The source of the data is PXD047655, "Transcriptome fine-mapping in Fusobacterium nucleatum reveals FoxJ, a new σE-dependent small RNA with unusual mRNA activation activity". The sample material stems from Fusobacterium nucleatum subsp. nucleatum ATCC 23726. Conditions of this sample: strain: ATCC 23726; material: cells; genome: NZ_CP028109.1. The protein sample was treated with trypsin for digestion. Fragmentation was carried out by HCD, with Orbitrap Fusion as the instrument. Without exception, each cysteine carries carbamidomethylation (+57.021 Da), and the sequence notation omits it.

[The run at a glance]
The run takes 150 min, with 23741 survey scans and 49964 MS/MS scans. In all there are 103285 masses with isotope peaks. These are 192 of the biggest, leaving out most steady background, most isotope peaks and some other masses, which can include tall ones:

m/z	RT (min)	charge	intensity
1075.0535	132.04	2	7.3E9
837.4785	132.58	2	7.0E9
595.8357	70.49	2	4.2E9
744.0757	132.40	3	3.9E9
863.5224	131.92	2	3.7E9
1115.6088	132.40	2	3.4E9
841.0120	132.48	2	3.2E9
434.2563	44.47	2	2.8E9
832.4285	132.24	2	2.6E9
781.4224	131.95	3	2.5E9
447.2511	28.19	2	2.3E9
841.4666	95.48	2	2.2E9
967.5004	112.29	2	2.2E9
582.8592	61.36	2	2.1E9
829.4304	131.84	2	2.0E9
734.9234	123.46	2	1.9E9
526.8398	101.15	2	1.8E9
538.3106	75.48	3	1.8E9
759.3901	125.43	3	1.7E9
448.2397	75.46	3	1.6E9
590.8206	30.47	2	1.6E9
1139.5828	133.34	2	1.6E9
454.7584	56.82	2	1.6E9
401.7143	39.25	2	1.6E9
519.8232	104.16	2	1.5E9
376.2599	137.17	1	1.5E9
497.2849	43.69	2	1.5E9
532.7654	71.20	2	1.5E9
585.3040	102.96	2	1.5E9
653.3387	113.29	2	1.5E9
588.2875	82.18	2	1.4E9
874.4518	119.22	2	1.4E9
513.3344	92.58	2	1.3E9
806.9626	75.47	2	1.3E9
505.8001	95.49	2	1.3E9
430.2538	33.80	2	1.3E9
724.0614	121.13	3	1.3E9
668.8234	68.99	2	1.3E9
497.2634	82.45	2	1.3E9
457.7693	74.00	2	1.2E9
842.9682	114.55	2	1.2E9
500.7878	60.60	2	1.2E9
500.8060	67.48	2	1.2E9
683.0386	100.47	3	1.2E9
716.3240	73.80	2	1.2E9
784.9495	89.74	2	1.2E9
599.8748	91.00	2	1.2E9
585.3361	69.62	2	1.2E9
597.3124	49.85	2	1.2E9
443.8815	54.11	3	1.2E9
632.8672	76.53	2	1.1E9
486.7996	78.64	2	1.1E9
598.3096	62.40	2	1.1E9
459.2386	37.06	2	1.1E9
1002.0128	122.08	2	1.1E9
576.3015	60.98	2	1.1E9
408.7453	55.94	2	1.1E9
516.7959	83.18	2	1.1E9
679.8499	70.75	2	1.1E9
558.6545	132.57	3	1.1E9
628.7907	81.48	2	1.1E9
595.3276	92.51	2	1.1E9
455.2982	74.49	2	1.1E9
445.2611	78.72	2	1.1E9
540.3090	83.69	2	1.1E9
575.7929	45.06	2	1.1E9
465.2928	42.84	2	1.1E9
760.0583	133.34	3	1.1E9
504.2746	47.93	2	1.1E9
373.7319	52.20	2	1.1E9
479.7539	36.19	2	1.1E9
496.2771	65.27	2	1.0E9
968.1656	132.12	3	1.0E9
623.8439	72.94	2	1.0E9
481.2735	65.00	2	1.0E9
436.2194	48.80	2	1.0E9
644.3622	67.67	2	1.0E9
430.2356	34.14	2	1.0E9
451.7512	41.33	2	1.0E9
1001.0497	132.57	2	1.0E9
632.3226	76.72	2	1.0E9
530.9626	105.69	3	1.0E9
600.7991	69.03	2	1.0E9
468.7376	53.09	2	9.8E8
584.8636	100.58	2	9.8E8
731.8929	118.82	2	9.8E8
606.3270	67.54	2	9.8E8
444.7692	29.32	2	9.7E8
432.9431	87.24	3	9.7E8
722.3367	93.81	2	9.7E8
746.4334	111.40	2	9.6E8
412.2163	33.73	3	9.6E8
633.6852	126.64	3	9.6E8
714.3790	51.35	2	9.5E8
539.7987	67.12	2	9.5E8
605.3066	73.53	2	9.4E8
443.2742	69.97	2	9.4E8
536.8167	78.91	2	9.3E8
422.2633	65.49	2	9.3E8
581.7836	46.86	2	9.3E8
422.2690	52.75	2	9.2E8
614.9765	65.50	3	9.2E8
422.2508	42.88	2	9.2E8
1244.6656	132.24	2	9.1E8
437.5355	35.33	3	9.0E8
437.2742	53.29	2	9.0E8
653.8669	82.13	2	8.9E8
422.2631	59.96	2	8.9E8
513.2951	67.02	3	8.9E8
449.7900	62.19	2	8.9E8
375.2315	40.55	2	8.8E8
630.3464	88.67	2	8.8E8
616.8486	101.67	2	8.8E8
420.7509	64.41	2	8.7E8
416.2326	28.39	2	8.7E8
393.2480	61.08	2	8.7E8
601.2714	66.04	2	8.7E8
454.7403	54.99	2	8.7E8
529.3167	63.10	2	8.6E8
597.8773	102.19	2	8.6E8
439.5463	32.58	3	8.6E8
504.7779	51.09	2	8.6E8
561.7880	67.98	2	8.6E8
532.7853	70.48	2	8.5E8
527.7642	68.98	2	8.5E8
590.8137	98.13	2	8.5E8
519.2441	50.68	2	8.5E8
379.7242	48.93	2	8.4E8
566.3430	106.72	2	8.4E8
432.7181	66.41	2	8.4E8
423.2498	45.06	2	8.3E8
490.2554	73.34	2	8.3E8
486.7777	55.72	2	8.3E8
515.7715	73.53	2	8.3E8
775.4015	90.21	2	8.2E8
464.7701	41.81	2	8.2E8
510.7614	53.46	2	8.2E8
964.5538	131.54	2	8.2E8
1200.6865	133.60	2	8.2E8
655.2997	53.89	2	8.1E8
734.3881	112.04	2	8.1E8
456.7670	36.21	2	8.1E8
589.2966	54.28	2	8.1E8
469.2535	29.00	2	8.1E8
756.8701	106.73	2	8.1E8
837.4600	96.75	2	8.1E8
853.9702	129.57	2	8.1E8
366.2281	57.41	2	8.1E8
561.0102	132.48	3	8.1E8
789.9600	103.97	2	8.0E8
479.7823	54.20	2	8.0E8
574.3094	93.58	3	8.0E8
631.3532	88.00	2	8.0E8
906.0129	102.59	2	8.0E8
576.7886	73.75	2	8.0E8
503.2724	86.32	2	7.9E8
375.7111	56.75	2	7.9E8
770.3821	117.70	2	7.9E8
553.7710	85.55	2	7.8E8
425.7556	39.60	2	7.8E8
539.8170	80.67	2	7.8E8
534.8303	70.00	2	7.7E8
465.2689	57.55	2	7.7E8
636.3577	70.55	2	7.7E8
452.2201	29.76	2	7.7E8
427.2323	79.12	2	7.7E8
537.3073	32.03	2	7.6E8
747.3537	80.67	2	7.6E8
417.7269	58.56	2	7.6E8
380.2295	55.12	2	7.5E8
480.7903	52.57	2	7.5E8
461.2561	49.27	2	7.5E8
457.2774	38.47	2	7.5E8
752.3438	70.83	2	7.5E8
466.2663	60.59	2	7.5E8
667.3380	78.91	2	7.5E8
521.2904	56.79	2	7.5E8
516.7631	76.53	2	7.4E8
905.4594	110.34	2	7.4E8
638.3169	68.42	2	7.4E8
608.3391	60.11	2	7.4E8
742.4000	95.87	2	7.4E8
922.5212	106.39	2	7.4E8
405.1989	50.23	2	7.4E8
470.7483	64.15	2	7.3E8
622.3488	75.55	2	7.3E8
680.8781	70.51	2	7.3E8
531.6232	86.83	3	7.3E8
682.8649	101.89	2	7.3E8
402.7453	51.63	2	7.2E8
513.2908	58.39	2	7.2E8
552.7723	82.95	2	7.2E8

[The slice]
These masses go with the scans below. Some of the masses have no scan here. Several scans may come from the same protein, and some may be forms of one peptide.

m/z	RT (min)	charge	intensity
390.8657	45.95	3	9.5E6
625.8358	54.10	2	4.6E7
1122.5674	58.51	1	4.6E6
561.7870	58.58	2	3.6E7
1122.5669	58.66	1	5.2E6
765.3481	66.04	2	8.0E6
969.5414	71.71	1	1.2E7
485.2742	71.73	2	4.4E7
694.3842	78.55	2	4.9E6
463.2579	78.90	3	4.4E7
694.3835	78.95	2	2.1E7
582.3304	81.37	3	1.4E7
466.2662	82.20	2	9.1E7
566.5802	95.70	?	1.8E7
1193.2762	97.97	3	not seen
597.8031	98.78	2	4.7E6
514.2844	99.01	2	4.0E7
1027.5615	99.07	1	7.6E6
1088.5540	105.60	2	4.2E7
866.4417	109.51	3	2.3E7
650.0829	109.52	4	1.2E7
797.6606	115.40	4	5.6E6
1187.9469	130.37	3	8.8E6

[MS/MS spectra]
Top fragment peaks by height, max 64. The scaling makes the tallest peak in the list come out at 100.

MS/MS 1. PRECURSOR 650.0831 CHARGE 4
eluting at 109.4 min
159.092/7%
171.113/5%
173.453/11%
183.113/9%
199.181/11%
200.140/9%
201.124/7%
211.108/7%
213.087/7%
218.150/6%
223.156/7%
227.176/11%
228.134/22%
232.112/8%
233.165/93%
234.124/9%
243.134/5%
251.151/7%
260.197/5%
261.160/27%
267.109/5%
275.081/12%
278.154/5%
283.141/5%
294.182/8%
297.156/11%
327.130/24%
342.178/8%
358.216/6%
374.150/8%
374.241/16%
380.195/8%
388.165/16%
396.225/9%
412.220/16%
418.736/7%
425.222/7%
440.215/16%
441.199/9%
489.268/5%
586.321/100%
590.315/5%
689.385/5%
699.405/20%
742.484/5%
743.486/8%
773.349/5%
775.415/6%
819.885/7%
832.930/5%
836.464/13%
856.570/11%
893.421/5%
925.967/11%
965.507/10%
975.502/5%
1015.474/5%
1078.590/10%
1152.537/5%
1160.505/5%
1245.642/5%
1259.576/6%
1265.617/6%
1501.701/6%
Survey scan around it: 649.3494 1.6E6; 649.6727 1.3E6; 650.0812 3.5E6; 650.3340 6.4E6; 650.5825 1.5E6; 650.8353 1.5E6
Best match: FLLNCVWDKDEVLEHIPDNIK
Confidence in the match: high
Next best: none
Protein: Pyruvate synthase (nifJ, D5RDA3)
Peak assignments: 586.321: y5 | 233.165: a2 | 261.160: b2 | 327.130: internal PDN | 228.134: internal LN | 699.405: y6 | 374.241: b3 | 440.215: internal IPDN | 388.165: internal LNC | 836.464: y7 | 275.081: internal NC | 199.181: internal LL-CO | 227.176: internal LL | 925.967: y15++ | 965.507: y8 | 1078.590: y9 | 200.140: internal LN-CO | 380.195: internal LEH | 374.150: internal NCV | 213.087: internal PD | 159.092: Imm-W | 251.151: internal HI | 223.156: internal HI-CO | 418.736: y7++ | 775.415: y13++ | 489.268: y4 | 832.930: y14++ | 260.197: y2 | 267.109: internal EH | 975.502: y16++ | 243.134: internal LE

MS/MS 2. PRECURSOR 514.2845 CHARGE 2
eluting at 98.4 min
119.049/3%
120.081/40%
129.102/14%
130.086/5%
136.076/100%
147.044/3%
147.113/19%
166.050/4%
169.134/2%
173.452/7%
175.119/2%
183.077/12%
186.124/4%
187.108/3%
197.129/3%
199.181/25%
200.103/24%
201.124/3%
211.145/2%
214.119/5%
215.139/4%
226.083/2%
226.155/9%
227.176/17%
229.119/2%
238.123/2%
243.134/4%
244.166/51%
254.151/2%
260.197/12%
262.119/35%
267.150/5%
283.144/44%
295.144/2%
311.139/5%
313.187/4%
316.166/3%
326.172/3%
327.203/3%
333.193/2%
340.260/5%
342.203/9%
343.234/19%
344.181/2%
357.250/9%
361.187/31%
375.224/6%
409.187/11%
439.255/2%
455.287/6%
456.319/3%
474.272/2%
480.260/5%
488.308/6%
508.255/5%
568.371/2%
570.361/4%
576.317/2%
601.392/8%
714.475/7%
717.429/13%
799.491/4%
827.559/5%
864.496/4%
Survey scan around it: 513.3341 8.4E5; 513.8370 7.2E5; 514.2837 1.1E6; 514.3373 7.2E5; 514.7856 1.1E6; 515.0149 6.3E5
Best match: YFFNVLPK
Confidence in the match: high
Next best: none
Protein: Pyruvate synthase (nifJ, D5RDA3)
Peak assignments: 136.076: Imm-Y | 244.166: y2 | 283.144: a2 | 120.081: Imm-F | 262.119: internal FN | 361.187: internal FNV | 147.113: y1 | 129.102: y1-H2O | 717.429: y6 | 409.187: internal FFN | 357.250: y3 | 226.155: y2-H2O | 130.086: y1-NH3 | 214.119: internal NV | 311.139: b2 | 508.255: internal FFNV | 267.150: internal FF-CO | 570.361: y5 | 186.124: internal NV-CO | 864.496: y7 | 456.319: y4 | 327.203: internal NVL | 295.144: internal FF | 474.272: internal FNVL | 211.145: internal LP

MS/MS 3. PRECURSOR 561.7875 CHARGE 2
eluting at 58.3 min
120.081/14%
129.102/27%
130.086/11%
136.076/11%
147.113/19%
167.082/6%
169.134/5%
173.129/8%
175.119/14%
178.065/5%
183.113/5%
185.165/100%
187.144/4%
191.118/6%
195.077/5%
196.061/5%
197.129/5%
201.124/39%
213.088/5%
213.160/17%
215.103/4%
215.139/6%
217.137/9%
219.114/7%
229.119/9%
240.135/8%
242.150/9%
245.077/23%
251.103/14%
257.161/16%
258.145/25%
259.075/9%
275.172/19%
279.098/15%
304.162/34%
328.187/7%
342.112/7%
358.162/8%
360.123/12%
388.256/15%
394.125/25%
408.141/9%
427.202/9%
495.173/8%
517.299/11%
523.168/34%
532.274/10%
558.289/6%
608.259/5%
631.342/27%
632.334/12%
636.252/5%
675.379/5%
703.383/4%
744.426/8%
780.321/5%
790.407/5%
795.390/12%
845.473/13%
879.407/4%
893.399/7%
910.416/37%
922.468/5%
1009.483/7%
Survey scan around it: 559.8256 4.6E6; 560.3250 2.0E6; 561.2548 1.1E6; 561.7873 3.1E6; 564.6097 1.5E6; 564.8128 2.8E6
Best match: LVDYDEIQK
Confidence in the match: high
Next best: none
Protein: Pyruvate synthase (nifJ, D5RDA3)
Peak assignments: 185.165: a2 | 910.416: y7 | 523.168: internal DYDE | 129.102: y1-H2O | 394.125: internal DYD | 258.145: y2-NH3 | 147.113: y1 | 275.172: y2 | 213.160: b2 | 257.161: y2-H2O | 388.256: y3 | 795.390: y6 | 130.086: y1-NH3 | 517.299: y4 | 136.076: Imm-Y | 408.141: internal YDE | 358.162: internal DEI | 1009.483: y8 | 328.187: b3 | 893.399: y7-NH3
Likely interfering peptide: EM[+15.9949]TIVLDER, charge 2, m/z 561.28; its peaks: 175.119: y1 | 304.162: y2 | 532.274: y4 | 631.342: y5 | 744.426: y6 | 845.473: y7

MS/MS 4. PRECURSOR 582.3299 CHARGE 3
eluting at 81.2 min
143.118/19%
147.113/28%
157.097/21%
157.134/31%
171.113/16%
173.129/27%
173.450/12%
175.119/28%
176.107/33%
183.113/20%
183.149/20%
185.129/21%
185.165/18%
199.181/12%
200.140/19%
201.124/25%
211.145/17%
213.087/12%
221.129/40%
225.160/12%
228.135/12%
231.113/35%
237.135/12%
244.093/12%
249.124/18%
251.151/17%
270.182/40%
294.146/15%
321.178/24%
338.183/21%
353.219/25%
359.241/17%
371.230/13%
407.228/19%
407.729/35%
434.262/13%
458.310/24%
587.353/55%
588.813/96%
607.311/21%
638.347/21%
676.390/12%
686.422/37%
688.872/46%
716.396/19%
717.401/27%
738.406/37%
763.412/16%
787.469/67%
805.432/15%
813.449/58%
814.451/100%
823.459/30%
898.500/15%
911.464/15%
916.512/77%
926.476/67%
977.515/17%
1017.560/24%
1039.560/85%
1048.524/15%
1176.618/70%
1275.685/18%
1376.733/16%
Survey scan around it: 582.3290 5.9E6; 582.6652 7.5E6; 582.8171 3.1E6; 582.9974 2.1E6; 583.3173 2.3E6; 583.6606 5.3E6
Best match: VGLVTVHLYRPFSEK
Confidence in the match: high
Next best: none
Protein: Pyruvate synthase (nifJ, D5RDA3)
Peak assignments: 814.451: y14-H2O++ | 588.813: y9++ | 1039.560: y8 | 1176.618: y9 | 926.476: y7 | 688.872: y11++ | 270.182: b3 | 738.406: y12++ | 823.459: y14++ | 147.113: y1 | 338.183: internal TVH | 157.097: b2 | 607.311: y5 | 638.347: y10++ | 1275.685: y10 | 763.412: y6 | 1376.733: y11 | 371.230: internal GLVT
Likely interfering peptide: ENIEEIISSK, charge 2, m/z 581.30; its peaks: 244.093: b2 | 321.178: y3 | 434.262: y4 | 676.390: y6 | 805.432: y7

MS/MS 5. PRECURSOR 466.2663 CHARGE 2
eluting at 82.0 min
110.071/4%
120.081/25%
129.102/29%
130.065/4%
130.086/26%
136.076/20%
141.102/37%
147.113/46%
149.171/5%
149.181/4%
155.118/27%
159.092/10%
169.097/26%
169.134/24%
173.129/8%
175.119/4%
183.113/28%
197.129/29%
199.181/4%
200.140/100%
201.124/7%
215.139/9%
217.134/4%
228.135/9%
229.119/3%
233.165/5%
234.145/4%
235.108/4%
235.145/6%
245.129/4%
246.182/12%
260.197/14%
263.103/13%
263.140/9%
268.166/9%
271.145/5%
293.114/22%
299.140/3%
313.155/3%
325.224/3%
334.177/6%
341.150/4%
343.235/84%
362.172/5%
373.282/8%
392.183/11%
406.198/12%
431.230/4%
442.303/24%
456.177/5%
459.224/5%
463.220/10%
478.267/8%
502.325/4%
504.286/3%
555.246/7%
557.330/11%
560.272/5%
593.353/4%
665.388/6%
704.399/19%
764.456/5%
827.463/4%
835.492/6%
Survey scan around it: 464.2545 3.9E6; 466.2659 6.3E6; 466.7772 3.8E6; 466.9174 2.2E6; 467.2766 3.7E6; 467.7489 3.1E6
Best match: NIFDVPVK
Confidence in the match: high
Next best: none
Protein: Pyruvate synthase (nifJ, D5RDA3)
Peak assignments: 200.140: a2 | 343.235: y3 | 147.113: y1 | 197.129: internal VP | 129.102: y1-H2O | 130.086: y1-NH3 | 120.081: Imm-F | 442.303: y4 | 169.134: internal VP-CO | 704.399: y6 | 263.103: internal FD | 246.182: y2 | 557.330: y5 | 228.135: b2 | 362.172: internal FDV | 459.224: internal FDVP | 235.108: internal FD-CO | 325.224: y3-H2O

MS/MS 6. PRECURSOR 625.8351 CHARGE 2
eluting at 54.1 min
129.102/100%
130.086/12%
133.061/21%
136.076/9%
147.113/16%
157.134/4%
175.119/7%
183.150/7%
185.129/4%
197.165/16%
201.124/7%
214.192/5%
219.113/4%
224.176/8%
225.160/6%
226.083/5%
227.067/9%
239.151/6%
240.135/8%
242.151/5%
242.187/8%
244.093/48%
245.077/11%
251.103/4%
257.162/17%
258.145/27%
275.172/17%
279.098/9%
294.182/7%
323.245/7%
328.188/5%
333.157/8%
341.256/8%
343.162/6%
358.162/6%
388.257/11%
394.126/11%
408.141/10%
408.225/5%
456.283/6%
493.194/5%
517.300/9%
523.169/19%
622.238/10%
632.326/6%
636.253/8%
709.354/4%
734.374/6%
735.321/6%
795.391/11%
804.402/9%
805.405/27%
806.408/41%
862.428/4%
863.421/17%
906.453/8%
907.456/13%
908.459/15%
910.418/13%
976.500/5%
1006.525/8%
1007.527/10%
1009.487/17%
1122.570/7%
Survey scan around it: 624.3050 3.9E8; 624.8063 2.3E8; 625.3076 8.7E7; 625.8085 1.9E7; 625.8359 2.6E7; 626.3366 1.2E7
Compared with scan 3, the neutral mass is about 128.10 Da heavier. The peaks in common include that scan's y1, y2, y3, y4, y6, y7 and y8. Shifted by that mass: scan 3's b2 to 341.256 (b3 here), b3 to 456.283 (b4 here).
Best match: KLVDYDEIQK
Confidence in the match: high
Next best: none
Protein: Pyruvate synthase (nifJ, D5RDA3)
Peak assignments: 129.102: y1-H2O | 258.145: y2-NH3 | 523.169: internal DYDE | 1009.487: y8 | 275.172: y2 | 257.162: y2-H2O | 863.421: b7 | 147.113: y1 | 910.418: y7 | 130.086: y1-NH3 | 388.257: y3 | 795.391: y6 | 394.126: internal DYD | 408.141: internal YDE | 136.076: Imm-Y | 517.300: y4 | 224.176: b2-H2O | 242.187: b2 | 341.256: b3 | 323.245: b3-H2O | 1122.570: y9 | 225.160: b2-NH3 | 358.162: internal DEI | 632.326: y5 | 456.283: b4 | 734.374: b6 | 328.188: internal LVD | 493.194: internal VDYD | 214.192: a2 | 976.500: b8

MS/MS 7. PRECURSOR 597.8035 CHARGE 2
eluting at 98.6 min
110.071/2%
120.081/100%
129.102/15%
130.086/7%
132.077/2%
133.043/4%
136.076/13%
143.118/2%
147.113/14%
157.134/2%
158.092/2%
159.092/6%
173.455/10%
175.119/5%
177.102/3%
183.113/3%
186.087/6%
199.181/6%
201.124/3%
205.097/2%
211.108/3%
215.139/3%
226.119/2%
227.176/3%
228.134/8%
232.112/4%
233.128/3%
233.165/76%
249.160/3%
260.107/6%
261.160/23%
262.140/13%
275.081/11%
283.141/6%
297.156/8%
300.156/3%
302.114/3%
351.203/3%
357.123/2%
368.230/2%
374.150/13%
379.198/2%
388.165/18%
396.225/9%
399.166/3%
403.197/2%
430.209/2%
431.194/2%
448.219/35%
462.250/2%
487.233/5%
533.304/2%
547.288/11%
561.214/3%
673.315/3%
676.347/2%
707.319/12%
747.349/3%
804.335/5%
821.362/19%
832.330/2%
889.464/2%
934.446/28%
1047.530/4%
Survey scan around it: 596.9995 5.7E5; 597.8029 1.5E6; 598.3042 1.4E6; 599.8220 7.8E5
Best match: FLLNCVWDK
Confidence in the match: high
Next best: none
Protein: Pyruvate synthase (nifJ, D5RDA3)
Peak assignments: 120.081: Imm-F | 233.165: a2 | 448.219: y3 | 934.446: y7 | 261.160: b2 | 821.362: y6 | 388.165: internal LNC | 129.102: y1-H2O | 147.113: y1 | 374.150: internal NCV | 262.140: y2 | 707.319: y5 | 275.081: internal NC | 547.288: y4 | 228.134: internal LN | 130.086: y1-NH3 | 260.107: internal CV | 199.181: internal LL-CO | 159.092: Imm-W | 804.335: y6-NH3 | 487.233: internal LNCV | 232.112: internal CV-CO | 1047.530: y8 | 133.043: Imm-C(cam) | 561.214: internal CVWD | 302.114: internal WD | 227.176: internal LL | 430.209: y3-H2O | 431.194: y3-NH3

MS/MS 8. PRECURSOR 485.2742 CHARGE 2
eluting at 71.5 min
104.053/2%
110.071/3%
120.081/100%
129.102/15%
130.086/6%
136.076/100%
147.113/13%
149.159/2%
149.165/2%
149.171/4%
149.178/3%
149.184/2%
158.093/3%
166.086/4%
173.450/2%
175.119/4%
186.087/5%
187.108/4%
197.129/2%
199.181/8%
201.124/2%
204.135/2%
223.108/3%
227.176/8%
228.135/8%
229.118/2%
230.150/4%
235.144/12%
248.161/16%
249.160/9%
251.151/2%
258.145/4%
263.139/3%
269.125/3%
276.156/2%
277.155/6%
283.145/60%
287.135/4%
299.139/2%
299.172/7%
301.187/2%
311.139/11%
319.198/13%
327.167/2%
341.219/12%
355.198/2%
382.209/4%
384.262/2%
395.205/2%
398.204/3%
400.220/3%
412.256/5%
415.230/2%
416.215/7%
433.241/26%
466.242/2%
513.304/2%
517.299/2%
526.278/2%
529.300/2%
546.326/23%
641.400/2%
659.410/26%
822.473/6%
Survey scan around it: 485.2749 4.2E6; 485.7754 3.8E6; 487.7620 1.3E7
Best match: FYIINATK
Confidence in the match: high
Next best: none
Protein: Pyruvate synthase (nifJ, D5RDA3)
Peak assignments: 120.081: Imm-F | 136.076: Imm-Y | 283.145: a2 | 659.410: y6 | 433.241: y4 | 546.326: y5 | 248.161: y2 | 129.102: y1-H2O | 319.198: y3 | 147.113: y1 | 341.219: internal IIN | 311.139: b2 | 249.160: internal YI-CO | 199.181: internal II-CO | 228.135: internal IN | 227.176: internal II | 299.172: internal INA | 416.215: y4-NH3 | 130.086: y1-NH3 | 277.155: internal YI | 822.473: y7 | 186.087: internal NA | 412.256: internal IINA | 287.135: internal NAT | 230.150: y2-H2O | 400.220: internal INAT | 158.093: internal NA-CO | 269.125: internal NAT-H2O | 641.400: y6-H2O | 415.230: y4-H2O | 529.300: y5-NH3 | 301.187: y3-H2O

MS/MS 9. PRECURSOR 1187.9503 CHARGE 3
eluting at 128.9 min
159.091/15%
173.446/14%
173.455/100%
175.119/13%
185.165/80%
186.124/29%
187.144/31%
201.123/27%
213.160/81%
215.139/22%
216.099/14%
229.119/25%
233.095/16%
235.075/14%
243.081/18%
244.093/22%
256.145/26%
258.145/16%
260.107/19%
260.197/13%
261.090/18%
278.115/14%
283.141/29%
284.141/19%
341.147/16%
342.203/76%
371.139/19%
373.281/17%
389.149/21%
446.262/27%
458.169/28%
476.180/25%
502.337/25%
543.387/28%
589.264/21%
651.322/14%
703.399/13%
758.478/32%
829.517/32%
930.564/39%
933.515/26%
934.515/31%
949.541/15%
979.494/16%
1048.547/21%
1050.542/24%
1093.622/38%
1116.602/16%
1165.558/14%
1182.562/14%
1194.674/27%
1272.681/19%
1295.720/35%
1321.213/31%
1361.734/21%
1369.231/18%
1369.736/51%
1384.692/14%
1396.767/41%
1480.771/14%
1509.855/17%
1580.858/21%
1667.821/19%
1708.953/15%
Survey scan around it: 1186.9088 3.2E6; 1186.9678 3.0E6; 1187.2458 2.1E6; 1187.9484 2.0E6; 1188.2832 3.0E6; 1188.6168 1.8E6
Best match: LVEMQSEGGAAGTVHGSLQAGALTTTYTASQGLLLK at M+1
Confidence in the match: low
Next best: LVEMQSEGGAAGTVHGSLEAGALTTTYTASQGLLLK - very low
The fragments do not clearly separate these candidates.
Protein: Pyruvate synthase (nifJ, D5RD18), if the peptide is right
Peak assignments under the best match: 213.160: b2 | 185.165: a2 | 342.203: b3 | 1396.767: y13 | 930.564: y9 | 1093.622: y10 | 1295.720: y12 | 829.517: y8 | 758.478: y7 | 187.144: y3++ | 543.387: y5 | 1194.674: y11 | 476.180: internal EMQS | 244.093: internal EGG | 389.149: internal EMQ | 371.139: internal EMQ-H2O | 373.281: y3 | 1509.855: y14 | 258.145: internal GTV | 1708.953: y17 | 1480.771: y31++ | 260.197: y2

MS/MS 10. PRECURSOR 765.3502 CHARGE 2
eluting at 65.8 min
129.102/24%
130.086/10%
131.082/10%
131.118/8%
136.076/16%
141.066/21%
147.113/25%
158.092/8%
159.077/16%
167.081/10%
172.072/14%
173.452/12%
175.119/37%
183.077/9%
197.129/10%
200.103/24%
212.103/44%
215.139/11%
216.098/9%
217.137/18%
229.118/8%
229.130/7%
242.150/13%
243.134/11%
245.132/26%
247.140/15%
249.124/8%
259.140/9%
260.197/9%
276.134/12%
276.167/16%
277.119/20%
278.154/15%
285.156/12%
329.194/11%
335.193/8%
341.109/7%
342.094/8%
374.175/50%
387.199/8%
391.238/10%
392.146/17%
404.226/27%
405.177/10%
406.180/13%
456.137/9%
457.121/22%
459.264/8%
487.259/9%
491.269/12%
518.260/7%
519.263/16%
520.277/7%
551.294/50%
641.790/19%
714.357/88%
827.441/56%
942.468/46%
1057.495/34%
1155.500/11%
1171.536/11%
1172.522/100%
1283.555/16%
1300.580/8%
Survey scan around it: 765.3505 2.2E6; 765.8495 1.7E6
Best match: GTAQN[+0.9840]DDIYFQTR
Confidence in the match: high
Next best: none
Protein: Pyruvate synthase (nifJ, D5RDA3)
Peak assignments: 1172.522: y9 | 714.357: y5 | 827.441: y6 | 551.294: y4 | 942.468: y7 | 212.103: b3-H2O | 175.119: y1 | 1057.495: y8 | 404.226: y3 | 200.103: internal AQ | 141.066: b2-H2O | 641.790: y10-H2O++ | 159.077: b2 | 1283.555: y10-NH3 | 276.167: y2 | 136.076: Imm-Y | 276.134: internal FQ | 1155.500: y9-NH3 | 131.082: a2 | 259.140: y2-NH3 | 158.092: y1-NH3 | 1300.580: y10 | 387.199: y3-NH3 | 229.118: internal DI

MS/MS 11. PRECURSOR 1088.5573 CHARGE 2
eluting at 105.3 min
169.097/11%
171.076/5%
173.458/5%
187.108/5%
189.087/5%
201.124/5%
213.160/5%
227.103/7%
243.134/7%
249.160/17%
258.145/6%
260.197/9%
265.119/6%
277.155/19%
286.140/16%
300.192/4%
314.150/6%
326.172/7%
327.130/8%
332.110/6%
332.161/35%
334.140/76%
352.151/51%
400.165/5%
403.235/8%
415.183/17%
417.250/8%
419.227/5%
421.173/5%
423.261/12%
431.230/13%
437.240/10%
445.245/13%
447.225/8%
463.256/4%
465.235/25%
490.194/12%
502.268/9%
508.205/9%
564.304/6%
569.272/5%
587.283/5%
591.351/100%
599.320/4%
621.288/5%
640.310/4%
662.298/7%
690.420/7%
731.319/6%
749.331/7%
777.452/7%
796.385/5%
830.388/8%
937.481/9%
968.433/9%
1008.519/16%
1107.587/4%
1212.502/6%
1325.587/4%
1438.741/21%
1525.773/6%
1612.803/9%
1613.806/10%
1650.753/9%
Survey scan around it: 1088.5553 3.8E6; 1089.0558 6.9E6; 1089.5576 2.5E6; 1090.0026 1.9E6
Best match: STYLVSSPSFVACSVPAYLK
Confidence in the match: high
Next best: none
Protein: Pyruvate synthase (nifJ, D5RDA3)
Peak assignments: 591.351: y5 | 334.140: b3-H2O | 352.151: b3 | 332.161: internal PSF | 465.235: b4 | 1438.741: y13 | 277.155: internal YL | 249.160: internal YL-CO | 1008.519: y9 | 445.245: internal PAYL | 431.230: internal PSFV | 423.261: y3 | 169.097: internal PA | 1613.806: y15 isotope | 437.240: a4 | 937.481: y8 | 260.197: y2 | 1612.803: y15 | 502.268: internal PSFVA | 447.225: b4-H2O | 777.452: y7 | 690.420: y6 | 662.298: internal PSFVAC | 265.119: internal TY | 314.150: internal PSF-H2O | 564.304: b5 | 1525.773: y14 | 171.076: b2-H2O | 187.108: internal VS | 213.160: internal LV | 189.087: b2 | 300.192: internal LVS | 463.256: internal YLVS | 1107.587: y10

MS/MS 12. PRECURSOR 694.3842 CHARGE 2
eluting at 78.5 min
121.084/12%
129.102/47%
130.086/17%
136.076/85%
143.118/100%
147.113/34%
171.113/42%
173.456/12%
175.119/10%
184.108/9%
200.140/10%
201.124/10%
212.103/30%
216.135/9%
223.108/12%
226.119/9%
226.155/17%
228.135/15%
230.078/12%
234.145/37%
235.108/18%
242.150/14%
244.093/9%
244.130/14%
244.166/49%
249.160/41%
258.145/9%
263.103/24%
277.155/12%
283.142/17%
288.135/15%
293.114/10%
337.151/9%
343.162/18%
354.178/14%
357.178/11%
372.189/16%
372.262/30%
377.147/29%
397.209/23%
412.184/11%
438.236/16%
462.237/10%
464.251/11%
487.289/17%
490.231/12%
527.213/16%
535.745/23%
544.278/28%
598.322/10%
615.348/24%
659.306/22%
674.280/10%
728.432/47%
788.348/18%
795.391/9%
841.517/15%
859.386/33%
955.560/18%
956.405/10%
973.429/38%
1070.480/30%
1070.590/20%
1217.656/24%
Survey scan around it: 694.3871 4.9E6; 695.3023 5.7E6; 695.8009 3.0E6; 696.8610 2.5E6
Best match: AVFDNLLQDKPK
Confidence in the match: high
Next best: none
Protein: Pyruvate synthase (nifJ, D5RDA3)
Peak assignments: 143.118: a2 | 244.166: y2 | 728.432: y6 | 129.102: y1-H2O | 171.113: b2 | 147.113: y1 | 372.262: y3 | 377.147: internal FDN | 1217.656: y10 | 615.348: y5 | 1070.590: y9 | 343.162: internal DNL | 955.560: y8 | 487.289: y4 | 226.155: y2-H2O | 130.086: y1-NH3 | 372.189: internal QDK | 841.517: y7 | 490.231: internal FDNL | 357.178: internal LQD | 598.322: y5-NH3
Likely interfering peptide: GDFPNAEDFYSK, charge 2, m/z 695.30; its peaks: 234.145: y2 | 397.209: y3 | 544.278: y4 | 659.306: y5 | 788.348: y6 | 859.386: y7 | 973.429: y8 | 1070.480: y9

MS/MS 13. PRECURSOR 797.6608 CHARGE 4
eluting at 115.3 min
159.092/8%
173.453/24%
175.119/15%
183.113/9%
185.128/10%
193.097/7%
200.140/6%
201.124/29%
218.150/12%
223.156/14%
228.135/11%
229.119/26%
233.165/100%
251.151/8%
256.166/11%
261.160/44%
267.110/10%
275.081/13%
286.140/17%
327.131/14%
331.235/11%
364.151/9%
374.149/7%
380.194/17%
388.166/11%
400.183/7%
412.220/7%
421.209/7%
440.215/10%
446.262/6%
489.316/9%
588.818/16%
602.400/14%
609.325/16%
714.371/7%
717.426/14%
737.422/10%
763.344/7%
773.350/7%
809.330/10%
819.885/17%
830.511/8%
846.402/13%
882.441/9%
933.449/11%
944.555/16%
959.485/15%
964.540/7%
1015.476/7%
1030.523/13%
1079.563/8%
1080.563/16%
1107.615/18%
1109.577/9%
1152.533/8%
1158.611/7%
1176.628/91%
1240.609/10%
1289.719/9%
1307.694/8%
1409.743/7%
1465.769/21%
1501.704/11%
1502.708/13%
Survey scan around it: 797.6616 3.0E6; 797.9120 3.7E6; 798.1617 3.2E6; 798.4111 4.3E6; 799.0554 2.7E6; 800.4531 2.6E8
Against scan 1, this peptide measures about 590.31 Da heavier. The peaks in common include scan 1's b2. Shifted by that mass: that scan's y5 to 1176.628 (y10 here), y6 to 1289.719 (y11 here).
Best match: FLLNCVWDKDEVLEHIPDNIKYDLAK
Confidence in the match: fairly high
Next best: none
Protein: Pyruvate synthase (nifJ, D5RDA3)
Peak assignments: 233.165: a2 | 1176.628: y10 | 261.160: b2 | 201.124: y2-NH3 | 229.119: internal EV | 380.194: internal LEH | 609.325: y5 | 588.818: y10++ | 223.156: internal HI-CO | 327.131: internal PDN | 275.081: internal NC | 1502.708: b12-NH3 | 218.150: y2 | 1501.704: b12-H2O | 331.235: y3 | 228.135: internal LN | 388.166: internal LNC | 440.215: internal IPDN | 737.422: y6 | 267.110: internal EH | 185.128: internal LA | 1289.719: y11 | 159.092: Imm-W | 251.151: internal HI | 964.540: y8 | 374.149: internal NCV | 1158.611: y10-H2O | 1409.743: y12-NH3 | 200.140: y2-H2O | 446.262: y4

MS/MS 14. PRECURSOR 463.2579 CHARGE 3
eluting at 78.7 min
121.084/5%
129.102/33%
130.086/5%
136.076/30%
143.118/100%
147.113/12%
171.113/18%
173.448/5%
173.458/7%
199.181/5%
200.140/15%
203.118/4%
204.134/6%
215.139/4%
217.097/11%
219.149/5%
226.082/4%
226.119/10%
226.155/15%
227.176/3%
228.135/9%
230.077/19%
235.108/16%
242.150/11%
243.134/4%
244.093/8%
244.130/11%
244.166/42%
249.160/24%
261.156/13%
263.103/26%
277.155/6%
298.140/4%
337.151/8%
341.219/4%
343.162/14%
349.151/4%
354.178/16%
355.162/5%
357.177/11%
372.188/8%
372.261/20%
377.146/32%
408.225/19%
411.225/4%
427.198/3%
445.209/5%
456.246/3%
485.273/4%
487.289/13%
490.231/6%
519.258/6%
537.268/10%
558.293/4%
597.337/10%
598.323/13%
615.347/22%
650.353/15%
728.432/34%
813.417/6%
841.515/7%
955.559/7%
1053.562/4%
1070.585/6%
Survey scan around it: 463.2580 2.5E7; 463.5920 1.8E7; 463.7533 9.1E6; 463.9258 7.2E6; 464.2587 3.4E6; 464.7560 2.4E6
The same neutral mass as scan 12, in a different charge state and at about the same time. Recurring here: scan 12's y2, y3, y4, y5, y6, y7, y8 and y9.
Best match: AVFDNLLQDKPK
Confidence in the match: high
Next best: none
Protein: Pyruvate synthase (nifJ, D5RDA3)
Peak assignments: 143.118: a2 | 244.166: y2 | 728.432: y6 | 129.102: y1-H2O | 377.146: internal FDN | 263.103: internal FD | 615.347: y5 | 372.261: y3 | 230.077: internal DN | 171.113: b2 | 235.108: internal FD-CO | 200.140: internal NL-CO | 226.155: y2-H2O | 650.353: y11-NH3++ | 343.162: internal DNL | 487.289: y4 | 598.323: y5-NH3 | 147.113: y1 | 244.130: internal DK | 357.177: internal LQD | 242.150: internal LQ | 597.337: y5-H2O | 228.135: internal NL | 244.093: internal QD | 372.188: internal QDK | 841.515: y7 | 955.559: y8 | 490.231: internal FDNL | 1070.585: y9 | 199.181: internal LL-CO | 130.086: y1-NH3 | 341.219: internal NLL | 485.273: internal LQDK | 1053.562: y9-NH3 | 227.176: internal LL | 456.246: internal DNLL
Likely interfering peptide: LYIEFGGK, charge 2, m/z 463.75; its peaks: 204.134: y2 | 261.156: y3 | 277.155: b2 | 408.225: y4 | 537.268: y5 | 813.417: y7

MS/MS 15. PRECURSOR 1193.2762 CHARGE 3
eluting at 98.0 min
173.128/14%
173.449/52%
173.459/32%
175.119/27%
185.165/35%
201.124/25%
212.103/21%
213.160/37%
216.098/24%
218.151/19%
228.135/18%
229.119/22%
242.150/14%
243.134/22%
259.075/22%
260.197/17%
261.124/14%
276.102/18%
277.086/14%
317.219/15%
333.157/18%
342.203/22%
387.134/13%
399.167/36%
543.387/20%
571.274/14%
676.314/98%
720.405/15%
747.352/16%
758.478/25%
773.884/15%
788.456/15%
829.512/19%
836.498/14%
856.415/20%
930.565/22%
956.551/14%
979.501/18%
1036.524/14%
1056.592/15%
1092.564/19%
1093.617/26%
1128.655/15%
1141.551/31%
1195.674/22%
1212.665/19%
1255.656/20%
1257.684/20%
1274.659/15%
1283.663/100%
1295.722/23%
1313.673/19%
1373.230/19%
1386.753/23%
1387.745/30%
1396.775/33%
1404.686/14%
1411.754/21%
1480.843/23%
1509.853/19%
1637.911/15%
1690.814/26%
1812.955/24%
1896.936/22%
Best match: LVEM[+15.9949]QSEGGAAGTVHGSLEAGALTTTYTASQGLLLK
Confidence in the match: fairly high
Next best: none
Protein: Pyruvate synthase (nifJ, D5RDA3)
Peak assignments: 213.160: b2 | 185.165: a2 | 1396.775: y13 | 1093.617: y10 | 758.478: y7 | 1295.722: y12 | 342.203: b3 | 930.565: y9 | 543.387: y5 | 1373.230: y29++ | 829.512: y8 | 1509.853: y14 | 260.197: y2 | 1637.911: y16 | 242.150: internal GAL

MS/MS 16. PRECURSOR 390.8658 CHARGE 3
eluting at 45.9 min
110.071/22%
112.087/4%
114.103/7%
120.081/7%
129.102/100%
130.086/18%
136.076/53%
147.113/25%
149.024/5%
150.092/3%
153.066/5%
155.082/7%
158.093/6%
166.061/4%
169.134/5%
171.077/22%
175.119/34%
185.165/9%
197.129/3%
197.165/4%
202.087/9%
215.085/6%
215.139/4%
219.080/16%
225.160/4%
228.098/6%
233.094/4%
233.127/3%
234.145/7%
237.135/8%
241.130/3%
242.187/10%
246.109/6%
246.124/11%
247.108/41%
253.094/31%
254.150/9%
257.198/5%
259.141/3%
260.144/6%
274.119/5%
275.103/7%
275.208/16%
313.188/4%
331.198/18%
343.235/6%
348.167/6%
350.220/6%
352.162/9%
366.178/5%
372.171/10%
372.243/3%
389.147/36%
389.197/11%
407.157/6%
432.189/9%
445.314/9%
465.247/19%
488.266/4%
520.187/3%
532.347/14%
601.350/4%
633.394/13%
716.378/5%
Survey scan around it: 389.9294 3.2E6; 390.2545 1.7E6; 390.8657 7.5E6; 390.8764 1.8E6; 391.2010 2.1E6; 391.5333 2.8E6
Best match: QYDMTSGLKK
Confidence in the match: high
Next best: none
Protein: Pyruvate synthase (nifJ, D5RDA3)
Peak assignments: 129.102: y1-H2O | 136.076: Imm-Y | 389.147: b3-H2O | 147.113: y1 | 130.086: y1-NH3 | 275.208: y2 | 532.347: y5 | 633.394: y6 | 445.314: y4 | 275.103: b2-NH3 | 246.109: internal TSG | 407.157: b3 | 228.098: internal TSG-H2O | 274.119: b2-H2O | 257.198: y2-H2O | 520.187: b4-H2O

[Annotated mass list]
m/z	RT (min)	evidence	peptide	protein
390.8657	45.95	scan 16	QYDMTSGLKK	nifJ
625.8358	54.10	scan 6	KLVDYDEIQK	nifJ
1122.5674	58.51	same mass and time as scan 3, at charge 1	LVDYDEIQK	nifJ
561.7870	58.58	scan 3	LVDYDEIQK	nifJ
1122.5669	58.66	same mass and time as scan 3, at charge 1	LVDYDEIQK	nifJ
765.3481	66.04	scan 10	GTAQN[+0.9840]DDIYFQTR	nifJ
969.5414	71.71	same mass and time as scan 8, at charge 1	FYIINATK	nifJ
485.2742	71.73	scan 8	FYIINATK	nifJ
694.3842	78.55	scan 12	AVFDNLLQDKPK	nifJ
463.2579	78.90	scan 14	AVFDNLLQDKPK	nifJ
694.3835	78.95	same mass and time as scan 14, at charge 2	AVFDNLLQDKPK	nifJ
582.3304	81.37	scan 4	VGLVTVHLYRPFSEK	nifJ
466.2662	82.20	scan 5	NIFDVPVK	nifJ
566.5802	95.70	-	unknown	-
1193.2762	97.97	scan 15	LVEM[+15.9949]QSEGGAAGTVHGSLEAGALTTTYTASQGLLLK	nifJ
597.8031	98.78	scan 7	FLLNCVWDK	nifJ
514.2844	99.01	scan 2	YFFNVLPK	nifJ
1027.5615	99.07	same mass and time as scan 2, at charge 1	YFFNVLPK	nifJ
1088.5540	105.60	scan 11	STYLVSSPSFVACSVPAYLK	nifJ
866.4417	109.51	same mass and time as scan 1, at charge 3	FLLNCVWDKDEVLEHIPDNIK	nifJ
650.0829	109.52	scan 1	FLLNCVWDKDEVLEHIPDNIK	nifJ
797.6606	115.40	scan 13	FLLNCVWDKDEVLEHIPDNIKYDLAK	nifJ
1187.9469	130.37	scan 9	LVEMQSEGGAAGTVHGSLQAGALTTTYTASQGLLLK at M+1 (uncertain)	nifJ, if the peptide is right

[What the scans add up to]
- Scans 1, 2, 3, 4, 5, 6, 7, 8, 10, 11, 12, 13, 14, 15 and 16: 14 peptides of Pyruvate synthase (nifJ, D5RDA3). These scans cover residues 52-95, 195-204, 219-231, 299-321, 378-389, 478-507, 511-536 and 541-548 of its 1190 residues.